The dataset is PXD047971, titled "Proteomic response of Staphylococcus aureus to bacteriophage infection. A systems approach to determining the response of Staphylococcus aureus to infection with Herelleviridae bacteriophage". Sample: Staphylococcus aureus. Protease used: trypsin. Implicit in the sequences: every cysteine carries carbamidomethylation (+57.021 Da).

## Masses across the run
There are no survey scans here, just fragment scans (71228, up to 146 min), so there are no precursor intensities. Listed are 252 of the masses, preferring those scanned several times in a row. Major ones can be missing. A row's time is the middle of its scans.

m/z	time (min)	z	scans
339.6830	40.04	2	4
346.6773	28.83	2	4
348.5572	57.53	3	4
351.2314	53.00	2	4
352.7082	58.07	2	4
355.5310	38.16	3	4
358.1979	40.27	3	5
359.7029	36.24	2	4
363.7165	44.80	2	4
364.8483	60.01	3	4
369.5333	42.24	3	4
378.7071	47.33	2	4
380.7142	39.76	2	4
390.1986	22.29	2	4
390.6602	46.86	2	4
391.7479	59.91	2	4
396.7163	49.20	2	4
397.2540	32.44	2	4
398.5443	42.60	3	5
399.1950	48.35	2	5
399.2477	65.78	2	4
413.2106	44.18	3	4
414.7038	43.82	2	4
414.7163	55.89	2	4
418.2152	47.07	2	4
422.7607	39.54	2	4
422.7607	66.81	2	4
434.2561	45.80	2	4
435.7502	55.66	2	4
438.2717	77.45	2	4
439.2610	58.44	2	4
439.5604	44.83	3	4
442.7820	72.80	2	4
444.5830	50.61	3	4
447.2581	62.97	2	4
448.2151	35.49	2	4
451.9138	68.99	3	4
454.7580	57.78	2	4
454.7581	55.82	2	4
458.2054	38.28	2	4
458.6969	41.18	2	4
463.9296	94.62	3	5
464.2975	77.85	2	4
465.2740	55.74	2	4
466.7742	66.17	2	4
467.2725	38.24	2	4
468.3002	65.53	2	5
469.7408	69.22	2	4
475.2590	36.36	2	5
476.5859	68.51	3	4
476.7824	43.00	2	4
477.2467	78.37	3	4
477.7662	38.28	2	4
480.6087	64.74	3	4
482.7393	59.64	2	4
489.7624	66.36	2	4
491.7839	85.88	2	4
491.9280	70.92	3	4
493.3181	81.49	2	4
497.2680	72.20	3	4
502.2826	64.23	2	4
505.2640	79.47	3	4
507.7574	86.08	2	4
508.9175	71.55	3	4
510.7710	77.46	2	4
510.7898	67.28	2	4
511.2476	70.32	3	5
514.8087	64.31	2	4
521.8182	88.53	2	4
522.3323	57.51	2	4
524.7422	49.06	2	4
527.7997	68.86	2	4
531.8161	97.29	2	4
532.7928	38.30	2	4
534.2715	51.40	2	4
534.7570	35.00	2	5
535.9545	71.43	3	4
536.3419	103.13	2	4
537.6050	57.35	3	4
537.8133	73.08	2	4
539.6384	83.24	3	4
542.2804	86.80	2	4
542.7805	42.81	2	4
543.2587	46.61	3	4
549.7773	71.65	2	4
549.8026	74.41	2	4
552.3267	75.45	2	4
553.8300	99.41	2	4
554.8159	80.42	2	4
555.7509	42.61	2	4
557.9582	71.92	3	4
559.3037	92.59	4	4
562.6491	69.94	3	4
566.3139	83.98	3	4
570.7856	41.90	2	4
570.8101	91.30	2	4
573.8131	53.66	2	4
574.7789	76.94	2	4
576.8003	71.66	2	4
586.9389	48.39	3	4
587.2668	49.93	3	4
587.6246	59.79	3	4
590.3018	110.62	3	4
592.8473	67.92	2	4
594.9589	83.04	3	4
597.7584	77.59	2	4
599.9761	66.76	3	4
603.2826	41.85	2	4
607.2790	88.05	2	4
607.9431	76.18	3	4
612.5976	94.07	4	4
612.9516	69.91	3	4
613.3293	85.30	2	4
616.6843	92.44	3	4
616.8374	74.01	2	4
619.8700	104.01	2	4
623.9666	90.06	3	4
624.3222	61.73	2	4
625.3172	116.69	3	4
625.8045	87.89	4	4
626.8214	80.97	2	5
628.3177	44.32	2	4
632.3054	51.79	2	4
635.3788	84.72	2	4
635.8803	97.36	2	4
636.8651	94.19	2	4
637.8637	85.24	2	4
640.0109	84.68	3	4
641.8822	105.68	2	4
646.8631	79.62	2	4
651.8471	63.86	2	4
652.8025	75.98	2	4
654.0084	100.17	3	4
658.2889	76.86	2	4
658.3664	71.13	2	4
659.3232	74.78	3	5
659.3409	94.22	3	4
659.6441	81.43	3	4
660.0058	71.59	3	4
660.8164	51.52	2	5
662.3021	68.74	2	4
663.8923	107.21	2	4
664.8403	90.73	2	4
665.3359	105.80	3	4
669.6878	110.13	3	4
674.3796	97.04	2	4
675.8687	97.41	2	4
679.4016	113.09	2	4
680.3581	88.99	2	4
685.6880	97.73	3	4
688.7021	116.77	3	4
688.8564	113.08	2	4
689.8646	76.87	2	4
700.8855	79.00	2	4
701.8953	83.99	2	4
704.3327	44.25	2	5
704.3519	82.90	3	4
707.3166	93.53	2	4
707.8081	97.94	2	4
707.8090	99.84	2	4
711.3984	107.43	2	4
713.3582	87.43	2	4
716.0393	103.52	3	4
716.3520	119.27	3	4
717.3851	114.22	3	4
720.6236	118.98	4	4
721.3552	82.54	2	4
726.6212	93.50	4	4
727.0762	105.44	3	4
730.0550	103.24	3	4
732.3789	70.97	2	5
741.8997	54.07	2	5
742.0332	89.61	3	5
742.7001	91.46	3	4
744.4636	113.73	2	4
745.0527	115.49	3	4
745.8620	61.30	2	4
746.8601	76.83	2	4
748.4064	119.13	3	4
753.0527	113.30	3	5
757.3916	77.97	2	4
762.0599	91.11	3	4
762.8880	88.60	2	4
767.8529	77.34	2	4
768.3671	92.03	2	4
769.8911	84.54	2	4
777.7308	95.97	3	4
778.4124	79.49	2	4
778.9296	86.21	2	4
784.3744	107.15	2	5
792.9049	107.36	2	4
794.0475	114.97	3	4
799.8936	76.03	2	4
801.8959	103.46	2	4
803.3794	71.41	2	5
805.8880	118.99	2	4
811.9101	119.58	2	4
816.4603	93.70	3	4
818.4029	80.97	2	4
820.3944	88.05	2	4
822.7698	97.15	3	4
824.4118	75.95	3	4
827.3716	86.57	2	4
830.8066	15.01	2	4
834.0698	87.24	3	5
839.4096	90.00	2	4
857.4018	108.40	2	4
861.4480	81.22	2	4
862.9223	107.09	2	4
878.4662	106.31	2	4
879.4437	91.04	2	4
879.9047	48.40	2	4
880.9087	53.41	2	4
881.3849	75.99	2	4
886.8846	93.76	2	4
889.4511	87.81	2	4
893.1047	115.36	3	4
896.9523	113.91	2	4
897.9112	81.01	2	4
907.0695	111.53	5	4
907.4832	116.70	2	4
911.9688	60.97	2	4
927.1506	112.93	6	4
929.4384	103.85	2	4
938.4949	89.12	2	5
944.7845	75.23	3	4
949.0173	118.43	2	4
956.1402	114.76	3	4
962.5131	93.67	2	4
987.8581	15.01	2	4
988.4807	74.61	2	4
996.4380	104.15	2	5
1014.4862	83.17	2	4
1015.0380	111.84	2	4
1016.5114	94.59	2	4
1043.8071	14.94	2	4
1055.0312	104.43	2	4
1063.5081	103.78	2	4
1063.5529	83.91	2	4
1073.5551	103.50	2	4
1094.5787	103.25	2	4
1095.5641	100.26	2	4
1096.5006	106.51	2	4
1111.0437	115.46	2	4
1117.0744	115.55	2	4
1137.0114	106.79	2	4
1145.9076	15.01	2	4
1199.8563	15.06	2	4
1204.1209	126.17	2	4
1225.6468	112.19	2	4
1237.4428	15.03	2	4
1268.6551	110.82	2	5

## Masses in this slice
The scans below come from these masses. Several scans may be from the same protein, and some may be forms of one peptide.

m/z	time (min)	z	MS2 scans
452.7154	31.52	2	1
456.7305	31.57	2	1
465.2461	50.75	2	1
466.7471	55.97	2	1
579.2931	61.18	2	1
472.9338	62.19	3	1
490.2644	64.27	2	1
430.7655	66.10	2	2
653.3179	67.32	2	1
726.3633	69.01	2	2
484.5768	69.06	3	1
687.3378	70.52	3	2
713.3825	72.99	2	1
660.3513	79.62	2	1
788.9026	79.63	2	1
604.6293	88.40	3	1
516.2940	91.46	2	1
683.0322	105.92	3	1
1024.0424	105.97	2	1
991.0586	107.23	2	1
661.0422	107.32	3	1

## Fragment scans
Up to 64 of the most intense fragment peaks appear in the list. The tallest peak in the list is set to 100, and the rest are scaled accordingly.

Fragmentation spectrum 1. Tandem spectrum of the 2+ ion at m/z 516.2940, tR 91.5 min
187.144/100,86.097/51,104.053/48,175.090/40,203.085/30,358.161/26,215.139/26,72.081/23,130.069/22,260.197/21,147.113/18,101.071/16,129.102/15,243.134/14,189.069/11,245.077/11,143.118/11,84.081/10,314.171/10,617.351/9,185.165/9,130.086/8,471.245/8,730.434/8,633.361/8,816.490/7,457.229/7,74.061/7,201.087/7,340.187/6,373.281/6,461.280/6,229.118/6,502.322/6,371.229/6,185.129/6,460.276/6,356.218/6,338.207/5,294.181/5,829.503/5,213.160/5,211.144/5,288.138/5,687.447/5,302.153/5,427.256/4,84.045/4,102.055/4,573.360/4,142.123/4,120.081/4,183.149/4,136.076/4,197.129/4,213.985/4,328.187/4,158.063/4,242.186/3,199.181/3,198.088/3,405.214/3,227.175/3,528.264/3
Ranking:
* MAVIDELLK (very strong)
Labelled peaks:
immonium V 72.081
immonium E-H2O 84.045
immonium K-NH3 84.081
immonium L/I 86.097
immonium E 102.055
immonium M 104.053
y1-H2O 129.102
y1-NH3 130.086
y1 147.113
a2 175.090
b2 203.085
y2-H2O 242.186
y2 260.197
b3 302.153
VID internal 328.187
ELL-H2O internal 338.207
ELL internal 356.218
IDE internal 358.161
y3 373.281
VIDE internal 457.229
IDEL internal 471.245
y4 502.322
y5 617.351
y6 730.434
y7 829.503

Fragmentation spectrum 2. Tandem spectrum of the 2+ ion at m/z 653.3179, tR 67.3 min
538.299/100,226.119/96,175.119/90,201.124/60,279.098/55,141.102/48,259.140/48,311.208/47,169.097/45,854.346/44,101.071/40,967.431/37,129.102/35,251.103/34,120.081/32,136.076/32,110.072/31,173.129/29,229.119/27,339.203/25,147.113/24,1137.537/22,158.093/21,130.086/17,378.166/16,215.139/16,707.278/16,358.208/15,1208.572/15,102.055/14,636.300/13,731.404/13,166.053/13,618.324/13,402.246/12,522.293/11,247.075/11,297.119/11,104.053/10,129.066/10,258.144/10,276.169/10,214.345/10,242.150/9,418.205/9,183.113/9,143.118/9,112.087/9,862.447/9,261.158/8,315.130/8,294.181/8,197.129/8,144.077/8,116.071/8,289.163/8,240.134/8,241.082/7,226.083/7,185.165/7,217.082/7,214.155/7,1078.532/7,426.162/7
Ranking:
* PAGIIFCENER (very strong)
Labelled peaks:
immonium E 102.055
immonium R-NH3 112.087
immonium F 120.081
a2 141.102
y1-NH3 158.093
b2 169.097
y1 175.119
b3 226.119
AGI internal 242.150
a4 311.208
b4 339.203
y3 418.205
y5 707.278
y6 854.346
y7 967.431
y9 1137.537
y10 1208.572

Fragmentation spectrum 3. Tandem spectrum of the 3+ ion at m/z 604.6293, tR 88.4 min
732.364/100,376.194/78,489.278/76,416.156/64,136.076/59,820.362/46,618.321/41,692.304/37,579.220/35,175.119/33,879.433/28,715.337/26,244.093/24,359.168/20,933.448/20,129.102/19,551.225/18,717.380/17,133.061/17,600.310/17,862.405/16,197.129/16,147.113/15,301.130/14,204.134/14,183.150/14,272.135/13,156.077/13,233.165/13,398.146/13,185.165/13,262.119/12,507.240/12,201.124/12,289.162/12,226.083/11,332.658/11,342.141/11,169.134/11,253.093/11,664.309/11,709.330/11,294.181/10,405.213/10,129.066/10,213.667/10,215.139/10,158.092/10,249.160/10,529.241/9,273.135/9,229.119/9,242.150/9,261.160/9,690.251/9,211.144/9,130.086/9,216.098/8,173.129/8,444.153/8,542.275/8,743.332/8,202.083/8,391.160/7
Ranking:
* YDHYLQLFNEISNR (very strong)
Labelled peaks:
immonium Y 136.076
y1-NH3 158.092
IS-CO internal 173.129
y1 175.119
IS internal 201.124
SN internal 202.083
NE-CO internal 216.098
NE-H2O internal 226.083
LF-CO internal 233.165
LQ internal 242.150
NE internal 244.093
DH internal 253.093
LF internal 261.160
FN internal 262.119
y2-NH3 272.135
HY-CO internal 273.135
y2 289.162
HY internal 301.130
y3-NH3 359.168
y3 376.194
FNE internal 391.160
b3-H2O 398.146
YLQ internal 405.213
b3 416.156
y4 489.278
DHYL internal 529.241
HYLQ internal 542.275
a4 551.225
b4 579.220
y5-H2O 600.310
y5 618.321
a5 664.309
b5 692.304
y6-NH3 715.337
y6 732.364
b6 820.362
y7-NH3 862.405
y7 879.433
b7 933.448

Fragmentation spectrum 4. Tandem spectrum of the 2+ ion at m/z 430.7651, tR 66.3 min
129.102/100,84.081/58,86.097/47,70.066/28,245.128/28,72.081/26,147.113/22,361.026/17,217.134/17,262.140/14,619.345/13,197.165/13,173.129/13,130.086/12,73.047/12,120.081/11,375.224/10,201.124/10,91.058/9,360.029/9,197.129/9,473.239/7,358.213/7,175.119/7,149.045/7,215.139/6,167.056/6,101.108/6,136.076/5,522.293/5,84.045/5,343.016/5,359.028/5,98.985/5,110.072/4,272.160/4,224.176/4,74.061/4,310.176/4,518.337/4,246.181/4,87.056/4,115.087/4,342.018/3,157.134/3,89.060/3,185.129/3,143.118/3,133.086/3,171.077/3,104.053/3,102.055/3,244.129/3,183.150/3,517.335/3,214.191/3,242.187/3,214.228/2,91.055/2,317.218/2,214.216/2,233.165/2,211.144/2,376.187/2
Ranking:
* KIPFLDK (moderate)
* KLPFLDK (very weak)
These differ only by I and L, which have the same mass.
Labelled peaks for the first candidate:
immonium P 70.066
immonium K-NH3 84.081
immonium L/I 86.097
a1 101.108
immonium F 120.081
y1-H2O 129.102
y1-NH3 130.086
y1 147.113
a2 214.191
b2-H2O 224.176
b2 242.187
y2-H2O 244.129
y2 262.140
y5++ 310.176
IPF internal 358.213
y3 375.224
FLD internal 376.187
PFLD internal 473.239
y4 522.293
y5 619.345

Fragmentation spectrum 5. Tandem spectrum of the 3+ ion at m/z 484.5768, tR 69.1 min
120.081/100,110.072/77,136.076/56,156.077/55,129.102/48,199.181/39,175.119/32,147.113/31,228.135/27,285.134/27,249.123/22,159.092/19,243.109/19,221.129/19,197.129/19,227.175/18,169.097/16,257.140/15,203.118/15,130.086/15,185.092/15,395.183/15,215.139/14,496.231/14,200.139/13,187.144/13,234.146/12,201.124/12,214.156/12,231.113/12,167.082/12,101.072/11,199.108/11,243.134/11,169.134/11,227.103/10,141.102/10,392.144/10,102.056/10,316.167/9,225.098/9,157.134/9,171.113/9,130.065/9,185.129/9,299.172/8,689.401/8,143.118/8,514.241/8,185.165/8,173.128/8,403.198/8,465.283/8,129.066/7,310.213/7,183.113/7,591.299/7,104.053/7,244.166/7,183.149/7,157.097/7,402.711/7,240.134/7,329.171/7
Ranking:
* HFQTVTFEDLSK (strong)
Labelled peaks:
immonium Q 101.072
immonium E 102.056
immonium H 110.072
immonium F 120.081
y1-H2O 129.102
y1-NH3 130.086
y1 147.113
y2 234.146
a2 257.140
b2 285.134
FED internal 392.144
b3-H2O 395.183
b4-H2O 496.231
b4 514.241
y5 591.299

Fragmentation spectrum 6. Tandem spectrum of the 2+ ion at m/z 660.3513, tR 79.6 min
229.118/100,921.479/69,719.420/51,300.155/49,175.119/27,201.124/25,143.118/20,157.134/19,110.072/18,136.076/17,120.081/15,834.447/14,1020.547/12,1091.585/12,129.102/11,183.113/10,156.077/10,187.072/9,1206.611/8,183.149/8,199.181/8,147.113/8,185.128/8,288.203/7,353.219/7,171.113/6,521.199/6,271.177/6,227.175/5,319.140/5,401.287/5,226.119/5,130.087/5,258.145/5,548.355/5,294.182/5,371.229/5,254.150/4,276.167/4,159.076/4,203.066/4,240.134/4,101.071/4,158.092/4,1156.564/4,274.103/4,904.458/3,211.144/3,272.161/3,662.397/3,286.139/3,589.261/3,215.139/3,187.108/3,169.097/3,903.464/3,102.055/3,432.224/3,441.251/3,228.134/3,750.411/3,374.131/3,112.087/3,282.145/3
Ranking:
* IDAVSDGNFILR (very strong)
Labelled peaks:
immonium R-NH3 112.087
immonium F 120.081
AV-CO internal 143.118
y1-NH3 158.092
DA-CO internal 159.076
VS-H2O internal 169.097
AV internal 171.113
y1 175.119
DA internal 187.072
VS internal 187.108
IL-CO internal 199.181
a2 201.124
SD internal 203.066
IL internal 227.175
b2 229.118
AVS-H2O internal 240.134
AVS internal 258.145
y2-NH3 271.177
a3 272.161
b3-H2O 282.145
DAV internal 286.139
y2 288.203
b3 300.155
GNF internal 319.140
SDGN internal 374.131
y3 401.287
GNFI internal 432.224
y4 548.355
y5 662.397
y6 719.420
y7 834.447
y8-H2O 903.464
y8-NH3 904.458
y8 921.479
y9 1020.547
y10 1091.585
y11 1206.611

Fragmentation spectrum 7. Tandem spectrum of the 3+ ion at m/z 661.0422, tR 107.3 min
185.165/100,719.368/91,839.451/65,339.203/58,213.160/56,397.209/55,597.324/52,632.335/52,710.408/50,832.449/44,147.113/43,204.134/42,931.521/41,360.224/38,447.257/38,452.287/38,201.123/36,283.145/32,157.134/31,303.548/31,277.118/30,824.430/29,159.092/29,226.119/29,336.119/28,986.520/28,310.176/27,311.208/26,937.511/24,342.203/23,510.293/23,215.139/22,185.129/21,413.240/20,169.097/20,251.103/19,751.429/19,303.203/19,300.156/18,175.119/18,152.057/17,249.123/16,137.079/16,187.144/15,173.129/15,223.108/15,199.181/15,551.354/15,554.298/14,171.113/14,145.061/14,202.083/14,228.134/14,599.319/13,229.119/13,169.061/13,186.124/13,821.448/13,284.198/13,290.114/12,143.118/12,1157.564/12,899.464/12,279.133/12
Ranking:
* IVEAWPAGLIVLSGQSGVGK (very strong)
Labelled peaks:
y1 147.113
immonium W 159.092
a2 185.165
y2-H2O 186.124
y2 204.134
b2 213.160
PAG internal 226.119
GLI internal 284.198
VEA internal 300.156
y3 303.203
PAGL internal 339.203
b3 342.203
y4 360.224
b4 413.240
y5 447.257
PAGLI internal 452.287
PAGLIV internal 551.354
b5 599.319
y7 632.335
y8 719.368
b8 824.430
y9 832.449
y10 931.521
b9 937.511

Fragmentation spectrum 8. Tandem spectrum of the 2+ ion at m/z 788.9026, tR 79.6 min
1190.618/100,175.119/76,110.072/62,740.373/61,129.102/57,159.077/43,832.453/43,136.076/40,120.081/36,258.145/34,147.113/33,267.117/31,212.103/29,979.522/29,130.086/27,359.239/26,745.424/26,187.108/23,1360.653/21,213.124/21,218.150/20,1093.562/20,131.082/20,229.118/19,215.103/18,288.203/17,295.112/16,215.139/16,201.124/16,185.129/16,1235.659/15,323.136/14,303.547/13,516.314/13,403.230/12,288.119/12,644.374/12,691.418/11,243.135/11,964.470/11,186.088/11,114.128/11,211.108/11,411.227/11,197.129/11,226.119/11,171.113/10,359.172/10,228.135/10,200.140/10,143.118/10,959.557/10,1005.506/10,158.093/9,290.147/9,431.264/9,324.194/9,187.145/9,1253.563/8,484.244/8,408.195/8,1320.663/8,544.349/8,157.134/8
Ranking:
* SAVEPNFSTQLLDR (very strong)
Labelled peaks:
immonium F 120.081
a2 131.082
y1-NH3 158.093
b2 159.077
y1 175.119
b3 258.145
y2 290.147
PNF internal 359.172
y3 403.230
b5 484.244
y4 516.314
y5 644.374
y6 745.424
y7 832.453
y8 979.522
y9 1093.562
y10 1190.618

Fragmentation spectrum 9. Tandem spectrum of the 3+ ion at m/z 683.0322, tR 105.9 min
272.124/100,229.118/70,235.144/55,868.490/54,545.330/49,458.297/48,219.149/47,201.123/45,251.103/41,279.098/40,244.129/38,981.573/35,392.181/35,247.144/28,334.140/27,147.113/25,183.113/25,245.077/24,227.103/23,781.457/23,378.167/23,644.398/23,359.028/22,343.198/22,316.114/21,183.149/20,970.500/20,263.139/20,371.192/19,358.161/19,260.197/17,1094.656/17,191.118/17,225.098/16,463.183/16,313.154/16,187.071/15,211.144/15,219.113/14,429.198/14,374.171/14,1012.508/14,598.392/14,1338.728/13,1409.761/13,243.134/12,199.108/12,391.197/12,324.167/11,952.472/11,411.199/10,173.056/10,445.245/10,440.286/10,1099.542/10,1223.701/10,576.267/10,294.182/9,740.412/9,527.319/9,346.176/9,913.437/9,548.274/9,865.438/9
Ranking:
* IDYVFADELLSHVSPTIK (very strong)
Labelled peaks:
y1 147.113
a2 201.123
b2 229.118
y2 260.197
ADE internal 316.114
SHV internal 324.167
FAD internal 334.140
DEL internal 358.161
b3-H2O 374.171
DYV internal 378.167
b3 392.181
SHVS internal 411.199
ADEL internal 429.198
y4-H2O 440.286
y4 458.297
FADE internal 463.183
y5-H2O 527.319
y5 545.330
y6 644.398
y7 781.457
y8 868.490
y9 981.573
y10 1094.656
y11 1223.701
y12 1338.728
y13 1409.761

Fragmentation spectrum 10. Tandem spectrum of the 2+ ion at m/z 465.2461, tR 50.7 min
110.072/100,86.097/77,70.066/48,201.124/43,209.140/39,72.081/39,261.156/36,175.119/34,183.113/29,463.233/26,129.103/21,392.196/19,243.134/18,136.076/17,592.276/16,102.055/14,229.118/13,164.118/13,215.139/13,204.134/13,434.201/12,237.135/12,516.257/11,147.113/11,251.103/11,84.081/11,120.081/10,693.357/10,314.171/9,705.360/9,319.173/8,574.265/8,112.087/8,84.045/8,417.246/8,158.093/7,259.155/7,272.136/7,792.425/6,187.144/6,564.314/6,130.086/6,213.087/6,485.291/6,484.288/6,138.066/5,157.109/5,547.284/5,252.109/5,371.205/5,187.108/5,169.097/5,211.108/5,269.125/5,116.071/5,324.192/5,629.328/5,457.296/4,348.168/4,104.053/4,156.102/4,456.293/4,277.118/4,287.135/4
Ranking:
* HVELFER (very strong)
Labelled peaks:
immonium V 72.081
immonium E-H2O 84.045
immonium L/I 86.097
immonium E 102.055
immonium H 110.072
immonium R-NH3 112.087
immonium F 120.081
y1-H2O 157.109
y1-NH3 158.093
y1 175.119
a2 209.140
b2 237.135
y2-NH3 287.135
b3-H2O 348.168
y3-NH3 434.201
y4-NH3 547.284
y4 564.314
y5 693.357
y6 792.425

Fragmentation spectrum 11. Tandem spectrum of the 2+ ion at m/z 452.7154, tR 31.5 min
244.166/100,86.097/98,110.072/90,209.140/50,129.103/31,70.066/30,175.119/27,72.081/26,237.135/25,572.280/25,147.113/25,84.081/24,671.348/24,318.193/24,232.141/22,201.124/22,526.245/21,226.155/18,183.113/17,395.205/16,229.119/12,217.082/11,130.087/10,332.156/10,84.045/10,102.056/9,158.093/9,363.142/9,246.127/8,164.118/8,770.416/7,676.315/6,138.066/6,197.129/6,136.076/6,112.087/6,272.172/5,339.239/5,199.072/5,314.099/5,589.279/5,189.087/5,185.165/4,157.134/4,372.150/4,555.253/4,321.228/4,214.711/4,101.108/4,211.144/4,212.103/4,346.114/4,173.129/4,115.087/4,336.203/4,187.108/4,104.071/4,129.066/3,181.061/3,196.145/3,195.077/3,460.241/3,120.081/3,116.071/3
Ranking:
* LDSETDPK (very strong)
Labelled peaks:
immonium P 70.066
immonium E-H2O 84.045
immonium K-NH3 84.081
immonium L/I 86.097
immonium K 101.108
immonium E 102.056
y1-H2O 129.103
y1-NH3 130.087
y1 147.113
a2 201.124
y2-H2O 226.155
b2 229.119
y2 244.166
y4 460.241
y5 589.279
y6 676.315

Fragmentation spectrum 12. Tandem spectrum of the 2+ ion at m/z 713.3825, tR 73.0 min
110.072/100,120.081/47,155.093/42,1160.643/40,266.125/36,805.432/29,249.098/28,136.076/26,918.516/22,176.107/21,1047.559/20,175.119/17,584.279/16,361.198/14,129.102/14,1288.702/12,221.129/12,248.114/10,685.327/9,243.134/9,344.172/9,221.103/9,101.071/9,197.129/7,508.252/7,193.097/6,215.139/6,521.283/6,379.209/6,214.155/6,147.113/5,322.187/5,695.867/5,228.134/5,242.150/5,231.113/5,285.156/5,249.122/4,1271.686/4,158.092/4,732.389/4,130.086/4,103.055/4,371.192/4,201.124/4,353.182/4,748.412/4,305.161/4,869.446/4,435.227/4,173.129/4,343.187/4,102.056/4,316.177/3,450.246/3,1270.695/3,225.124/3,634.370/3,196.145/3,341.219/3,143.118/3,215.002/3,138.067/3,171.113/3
Ranking:
* HQLEIGNIAQFR (very strong)
Labelled peaks:
immonium Q 101.071
immonium E 102.056
immonium H 110.072
immonium F 120.081
IG-CO internal 143.118
y1-NH3 158.092
IG internal 171.113
y1 175.119
QL-CO internal 214.155
LE-CO internal 215.139
LE-H2O internal 225.124
NI internal 228.134
QL internal 242.150
LE internal 243.134
b2-H2O 248.114
b2-NH3 249.098
b2 266.125
IGN internal 285.156
y2-NH3 305.161
y2 322.187
QLE-H2O internal 353.182
b3-H2O 361.198
QLE internal 371.192
b3 379.209
y3 450.246
b4 508.252
y4 521.283
y5 634.370
y6 748.412
y7 805.432
y8 918.516
y9 1047.559
y10 1160.643
y11-H2O 1270.695
y11-NH3 1271.686
y11 1288.702

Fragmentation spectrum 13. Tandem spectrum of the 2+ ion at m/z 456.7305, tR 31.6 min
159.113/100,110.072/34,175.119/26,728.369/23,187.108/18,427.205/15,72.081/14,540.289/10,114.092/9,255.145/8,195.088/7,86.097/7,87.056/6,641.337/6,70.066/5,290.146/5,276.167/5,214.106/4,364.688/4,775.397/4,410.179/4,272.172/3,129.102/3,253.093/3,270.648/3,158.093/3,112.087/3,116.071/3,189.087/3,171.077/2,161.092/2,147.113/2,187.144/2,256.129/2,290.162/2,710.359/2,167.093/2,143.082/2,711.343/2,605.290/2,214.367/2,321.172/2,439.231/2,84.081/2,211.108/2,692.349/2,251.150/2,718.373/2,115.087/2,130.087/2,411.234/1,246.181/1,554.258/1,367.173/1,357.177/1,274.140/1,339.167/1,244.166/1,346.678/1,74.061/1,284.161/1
Ranking:
* HGLAEETR (very strong)
Labelled peaks:
immonium T 74.061
immonium L/I 86.097
immonium H 110.072
immonium R-NH3 112.087
y1-NH3 158.093
a2 167.093
y1 175.119
b2 195.088
y2 276.167
b3-H2O 290.162
y5 605.290
y6 718.373
y7 775.397

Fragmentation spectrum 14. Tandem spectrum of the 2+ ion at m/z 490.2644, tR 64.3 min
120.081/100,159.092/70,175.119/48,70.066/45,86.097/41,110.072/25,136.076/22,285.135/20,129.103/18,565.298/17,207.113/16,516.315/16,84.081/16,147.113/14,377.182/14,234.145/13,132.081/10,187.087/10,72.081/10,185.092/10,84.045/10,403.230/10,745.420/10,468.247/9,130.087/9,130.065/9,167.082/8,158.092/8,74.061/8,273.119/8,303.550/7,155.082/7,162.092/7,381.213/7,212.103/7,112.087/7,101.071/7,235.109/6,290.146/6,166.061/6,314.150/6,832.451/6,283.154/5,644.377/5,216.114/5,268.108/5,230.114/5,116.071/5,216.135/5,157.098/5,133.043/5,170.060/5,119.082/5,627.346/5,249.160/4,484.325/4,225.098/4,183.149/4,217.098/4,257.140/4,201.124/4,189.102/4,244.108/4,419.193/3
Relative to scan 8, the neutral mass is about 597.28 Da lighter. Recurring here: scan 8's y1, y2, y3, y4, y5, y6 and y7.
Ranking:
* FSTQLLDR (very strong)
Labelled peaks:
immonium T 74.061
immonium Q-NH3 84.045
immonium L/I 86.097
immonium Q 101.071
immonium R-NH3 112.087
immonium F 120.081
y1-NH3 158.092
y1 175.119
a2 207.113
b2-H2O 217.098
b2 235.109
y2-NH3 273.119
y2 290.146
y3 403.230
y4 516.315
y5-NH3 627.346
y5 644.377
y6 745.420
y7 832.451

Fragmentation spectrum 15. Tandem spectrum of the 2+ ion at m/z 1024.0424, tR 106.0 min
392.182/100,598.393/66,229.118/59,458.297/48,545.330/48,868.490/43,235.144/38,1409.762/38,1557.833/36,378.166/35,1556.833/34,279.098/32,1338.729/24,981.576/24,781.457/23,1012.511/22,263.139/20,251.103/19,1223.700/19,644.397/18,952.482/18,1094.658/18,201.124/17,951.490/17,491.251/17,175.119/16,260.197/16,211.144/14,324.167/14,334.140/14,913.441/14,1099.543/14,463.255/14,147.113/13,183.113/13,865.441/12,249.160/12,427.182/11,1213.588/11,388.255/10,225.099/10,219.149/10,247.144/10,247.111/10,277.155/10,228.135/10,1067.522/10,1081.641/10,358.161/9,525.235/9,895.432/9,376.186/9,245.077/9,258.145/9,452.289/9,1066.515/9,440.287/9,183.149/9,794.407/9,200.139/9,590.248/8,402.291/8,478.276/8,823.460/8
The same neutral mass as scan 9, at another charge and at about the same time. The peaks in common include scan 9's y6, y7, y8, y9, y10, y11, y12 and y13.
Ranking:
* IDYVFADELLSHVSPTIK (very strong)
Labelled peaks:
y1 147.113
a2 201.124
VF-CO internal 219.149
SH internal 225.099
b2 229.118
YV-CO internal 235.144
DE internal 245.077
VF internal 247.144
DY-CO internal 251.103
y2 260.197
YV internal 263.139
DY internal 279.098
SHV internal 324.167
FAD internal 334.140
DEL internal 358.161
DYV internal 378.166
b3 392.182
y4-H2O 440.287
y4 458.297
a4 463.255
b4 491.251
DYVF internal 525.235
y5 545.330
y6 644.397
y7 781.457
y8 868.490
y9 981.576
b9 1066.515
b9 isotope 1067.522
y10 1094.658
y11 1223.700
y12 1338.729
y13 1409.762
y14 1556.833
y14 isotope 1557.833

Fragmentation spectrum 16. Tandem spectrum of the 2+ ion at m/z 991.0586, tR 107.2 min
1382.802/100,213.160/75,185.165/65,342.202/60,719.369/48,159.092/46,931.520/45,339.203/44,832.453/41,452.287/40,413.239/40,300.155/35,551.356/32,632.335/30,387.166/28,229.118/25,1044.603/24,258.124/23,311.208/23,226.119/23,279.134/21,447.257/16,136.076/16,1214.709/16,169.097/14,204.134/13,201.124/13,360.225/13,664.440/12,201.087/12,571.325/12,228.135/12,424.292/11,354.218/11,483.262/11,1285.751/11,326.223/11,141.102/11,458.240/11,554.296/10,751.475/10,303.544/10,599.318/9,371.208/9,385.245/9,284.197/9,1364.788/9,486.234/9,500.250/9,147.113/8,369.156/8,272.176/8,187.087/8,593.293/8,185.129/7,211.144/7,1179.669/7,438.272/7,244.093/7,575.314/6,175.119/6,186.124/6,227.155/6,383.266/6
Same neutral mass as scan 7, at another charge and at about the same time. The peaks in common include scan 7's y1, y2, y4, y5, y7, y8, y9 and y10.
Ranking:
* IVEAWPAGLIVLSGQSGVGK (very strong)
Labelled peaks:
PA-CO internal 141.102
y1 147.113
immonium W 159.092
PA internal 169.097
a2 185.165
y2-H2O 186.124
EA internal 201.087
LS internal 201.124
y2 204.134
b2 213.160
PAG internal 226.119
VE internal 229.118
AW internal 258.124
GLI internal 284.197
VEA internal 300.155
PAGL internal 339.203
b3 342.202
y4 360.225
EAW-H2O internal 369.156
GLIV internal 383.266
a4 385.245
EAW internal 387.166
b4 413.239
y5 447.257
PAGLI internal 452.287
VEAW internal 486.234
PAGLIV internal 551.356
a5 571.325
y6 575.314
b5 599.318
y7 632.335
y8 719.369
y9 832.453
y10 931.520
y11 1044.603
y13 1214.709
y14 1285.751
y15-H2O 1364.788
y15 1382.802

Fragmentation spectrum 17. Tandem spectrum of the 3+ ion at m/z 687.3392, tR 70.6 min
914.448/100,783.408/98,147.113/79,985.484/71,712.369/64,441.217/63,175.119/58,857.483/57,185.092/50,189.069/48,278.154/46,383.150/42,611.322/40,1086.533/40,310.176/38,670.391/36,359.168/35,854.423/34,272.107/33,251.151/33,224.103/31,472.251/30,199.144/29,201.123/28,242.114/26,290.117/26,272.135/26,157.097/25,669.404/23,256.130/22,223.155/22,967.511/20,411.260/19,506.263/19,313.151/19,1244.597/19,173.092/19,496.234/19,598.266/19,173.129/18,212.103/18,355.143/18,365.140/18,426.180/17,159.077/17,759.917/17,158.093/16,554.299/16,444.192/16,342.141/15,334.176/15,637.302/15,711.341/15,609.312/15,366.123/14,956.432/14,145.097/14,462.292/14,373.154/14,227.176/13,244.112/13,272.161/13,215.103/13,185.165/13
Ranking:
* MNHLLSMEHLSTDQIYK (very strong)
Labelled peaks:
y1 147.113
y2 310.176
b3-H2O 365.140
b3-NH3 366.123
b3 383.150
b4 496.234
b5 609.312
y7 854.423
b8 956.432
y8 967.511

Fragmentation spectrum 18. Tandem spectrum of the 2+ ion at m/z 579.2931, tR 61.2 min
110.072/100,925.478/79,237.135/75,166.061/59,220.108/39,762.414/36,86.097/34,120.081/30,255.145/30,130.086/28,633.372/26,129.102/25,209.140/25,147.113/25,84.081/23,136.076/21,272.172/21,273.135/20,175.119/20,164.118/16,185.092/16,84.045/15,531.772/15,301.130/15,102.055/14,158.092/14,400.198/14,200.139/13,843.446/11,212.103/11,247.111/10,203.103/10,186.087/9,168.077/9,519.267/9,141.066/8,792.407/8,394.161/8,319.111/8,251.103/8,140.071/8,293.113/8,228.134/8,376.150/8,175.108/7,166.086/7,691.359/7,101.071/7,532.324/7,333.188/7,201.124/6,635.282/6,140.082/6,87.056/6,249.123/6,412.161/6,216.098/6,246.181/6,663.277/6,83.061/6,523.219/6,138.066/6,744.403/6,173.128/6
Ranking:
* QGEPNLWTGR (weak)
Labelled peaks:
immonium E-H2O 84.045
immonium L/I 86.097
immonium N 87.056
a1 101.071
immonium E 102.055
a2 158.092
b2-H2O 168.077
y1 175.119
b2 186.087
y3 333.188
y4 519.267
y7 843.446

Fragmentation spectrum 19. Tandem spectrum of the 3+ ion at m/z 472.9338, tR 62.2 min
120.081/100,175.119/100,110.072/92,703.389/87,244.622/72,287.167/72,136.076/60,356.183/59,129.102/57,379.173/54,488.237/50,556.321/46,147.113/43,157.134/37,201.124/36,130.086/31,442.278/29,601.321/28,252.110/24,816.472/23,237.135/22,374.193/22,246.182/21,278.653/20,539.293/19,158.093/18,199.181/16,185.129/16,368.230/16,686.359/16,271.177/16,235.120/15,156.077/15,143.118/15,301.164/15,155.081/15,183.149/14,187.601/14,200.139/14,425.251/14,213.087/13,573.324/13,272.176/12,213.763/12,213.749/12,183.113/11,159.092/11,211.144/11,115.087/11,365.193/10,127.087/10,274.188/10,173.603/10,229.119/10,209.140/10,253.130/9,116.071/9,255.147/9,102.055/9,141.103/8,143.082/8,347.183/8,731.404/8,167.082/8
Ranking:
* HVHNIIFNGPLR (very strong)
Labelled peaks:
immonium H 110.072
immonium F 120.081
GP-CO internal 127.087
GP internal 155.081
y1-NH3 158.093
y1 175.119
PL-CO internal 183.149
b3++ 187.601
a2 209.140
PL internal 211.144
b2 237.135
b4++ 244.622
HN internal 252.110
y2-NH3 271.177
b5++ 301.164
b3-H2O 356.183
HNI internal 365.193
y3-NH3 368.230
b3 374.193
y4-NH3 425.251
y4 442.278
b4 488.237
y5-NH3 539.293
y5 556.321
a5 573.324
b5 601.321
y6-NH3 686.359
y6 703.389
y7 816.472

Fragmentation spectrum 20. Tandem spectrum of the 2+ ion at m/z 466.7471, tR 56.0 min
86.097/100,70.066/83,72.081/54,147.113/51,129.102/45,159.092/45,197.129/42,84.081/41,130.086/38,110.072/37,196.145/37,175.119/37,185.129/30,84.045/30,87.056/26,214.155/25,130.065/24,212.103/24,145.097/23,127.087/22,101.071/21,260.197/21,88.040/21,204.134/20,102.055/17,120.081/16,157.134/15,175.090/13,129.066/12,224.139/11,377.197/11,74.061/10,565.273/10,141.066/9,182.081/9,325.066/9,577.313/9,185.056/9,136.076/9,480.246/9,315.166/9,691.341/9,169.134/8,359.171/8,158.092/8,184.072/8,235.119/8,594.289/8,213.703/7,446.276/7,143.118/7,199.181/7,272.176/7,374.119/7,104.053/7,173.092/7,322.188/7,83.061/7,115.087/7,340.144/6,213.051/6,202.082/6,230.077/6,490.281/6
Ranking:
* QLPNFEGK (very strong)
Labelled peaks:
immonium P 70.066
immonium E-H2O 84.045
immonium K-NH3 84.081
immonium L/I 86.097
immonium N 87.056
a1 101.071
immonium E 102.055
immonium F 120.081
y1-H2O 129.102
y1-NH3 130.086
y1 147.113
y2 204.134
a2 214.155
b2-H2O 224.139
y3-H2O 315.166
PNF internal 359.171
y4 480.246
y5 594.289
y6 691.341

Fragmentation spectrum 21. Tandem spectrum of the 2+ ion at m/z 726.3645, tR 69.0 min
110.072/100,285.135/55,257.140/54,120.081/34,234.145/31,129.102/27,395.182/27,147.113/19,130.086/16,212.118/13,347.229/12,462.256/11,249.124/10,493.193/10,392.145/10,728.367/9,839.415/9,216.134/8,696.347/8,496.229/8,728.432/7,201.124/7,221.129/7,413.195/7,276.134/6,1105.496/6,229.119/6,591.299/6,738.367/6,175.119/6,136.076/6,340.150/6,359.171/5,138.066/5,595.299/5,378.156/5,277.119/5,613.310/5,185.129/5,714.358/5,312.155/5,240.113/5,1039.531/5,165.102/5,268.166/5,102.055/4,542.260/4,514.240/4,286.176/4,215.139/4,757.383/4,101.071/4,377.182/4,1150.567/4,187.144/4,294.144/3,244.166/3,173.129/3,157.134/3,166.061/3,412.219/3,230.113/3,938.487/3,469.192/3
The same neutral mass as scan 5, in a different charge state and at about the same time. Recurring here: scan 5's b2, b4, y1, y2 and y5.
Ranking:
* HFQTVTFEDLSK (very strong)
Labelled peaks:
immonium Q 101.071
immonium E 102.055
immonium H 110.072
immonium F 120.081
y1-H2O 129.102
y1-NH3 130.086
y1 147.113
TV-CO internal 173.129
TV internal 201.124
y2-H2O 216.134
TF-CO internal 221.129
DL internal 229.119
QT internal 230.113
y2 234.145
TF internal 249.124
a2 257.140
FQ internal 276.134
FE internal 277.119
b2 285.135
y3 347.229
FQT-H2O internal 359.171
FQT internal 377.182
FED internal 392.145
b3-H2O 395.182
b3 413.195
y4 462.256
TFED internal 493.193
b4-H2O 496.229
b4 514.240
y5 591.299
b5-H2O 595.299
b5 613.310
b6-H2O 696.347
b6 714.358
y6 738.367
y7 839.415
y8 938.487
y9 1039.531
b9 1105.496
y10-NH3 1150.567

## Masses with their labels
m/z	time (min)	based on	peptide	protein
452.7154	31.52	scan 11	LDSETDPK	hutG
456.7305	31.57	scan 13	HGLAEETR	pyrB
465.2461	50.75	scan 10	HVELFER	rsgA
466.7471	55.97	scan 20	QLPNFEGK	pyrB
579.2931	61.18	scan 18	QGEPNLWTGR (uncertain)	hutG, if the peptide is right
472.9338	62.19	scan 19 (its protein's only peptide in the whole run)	HVHNIIFNGPLR	Transcriptional regulator, TetR family (A0A380ENW3) (rests on one peptide)
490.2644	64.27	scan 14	FSTQLLDR	rsgA
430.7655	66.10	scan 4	KIPFLDK (I or L uncertain)	Membrane-bound serine protease (W8U5J3)
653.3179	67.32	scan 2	PAGIIFCENER	Membrane-bound serine protease (W8U5J3)
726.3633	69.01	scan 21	HFQTVTFEDLSK	hutG
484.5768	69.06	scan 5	HFQTVTFEDLSK	hutG
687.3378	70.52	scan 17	MNHLLSMEHLSTDQIYK	pyrB
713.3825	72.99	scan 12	HQLEIGNIAQFR	rsgA
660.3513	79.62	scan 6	IDAVSDGNFILR	Membrane-bound serine protease (W8U5J3)
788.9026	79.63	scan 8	SAVEPNFSTQLLDR	rsgA
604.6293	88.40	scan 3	YDHYLQLFNEISNR	rsgA
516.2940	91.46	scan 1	MAVIDELLK	pyrB
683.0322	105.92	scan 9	IDYVFADELLSHVSPTIK	hutG
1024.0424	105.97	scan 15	IDYVFADELLSHVSPTIK	hutG
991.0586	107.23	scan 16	IVEAWPAGLIVLSGQSGVGK	rsgA
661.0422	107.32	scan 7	IVEAWPAGLIVLSGQSGVGK	rsgA

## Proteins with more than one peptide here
- Scans 1, 13, 17 and 20: 4 peptides of Aspartate carbamoyltransferase catalytic subunit (pyrB, P65617). These scans cover residues 1-17, 31-38, 216-223 and 285-293 of its 293 residues.
- Scans 2, 4 and 6: 3 peptides of Membrane-bound serine protease (BN1321_260212, W8U5J3). These scans cover residues 152-158 and 193-215 of its 235 residues.
- Scans 3, 7, 8, 10, 12, 14 and 16: 6 peptides of Small ribosomal subunit biogenesis GTPase RsgA (rsgA, P67681). These scans cover residues 82-95, 151-170, 201-207 and 262-287 of its 291 residues.
- Scans 5, 9, 11, 15 and 21: 3 peptides of Formimidoylglutamase (hutG, P63570). These scans cover residues 14-21, 25-36 and 207-224 of its 311 residues. Scan 18 may belong here too.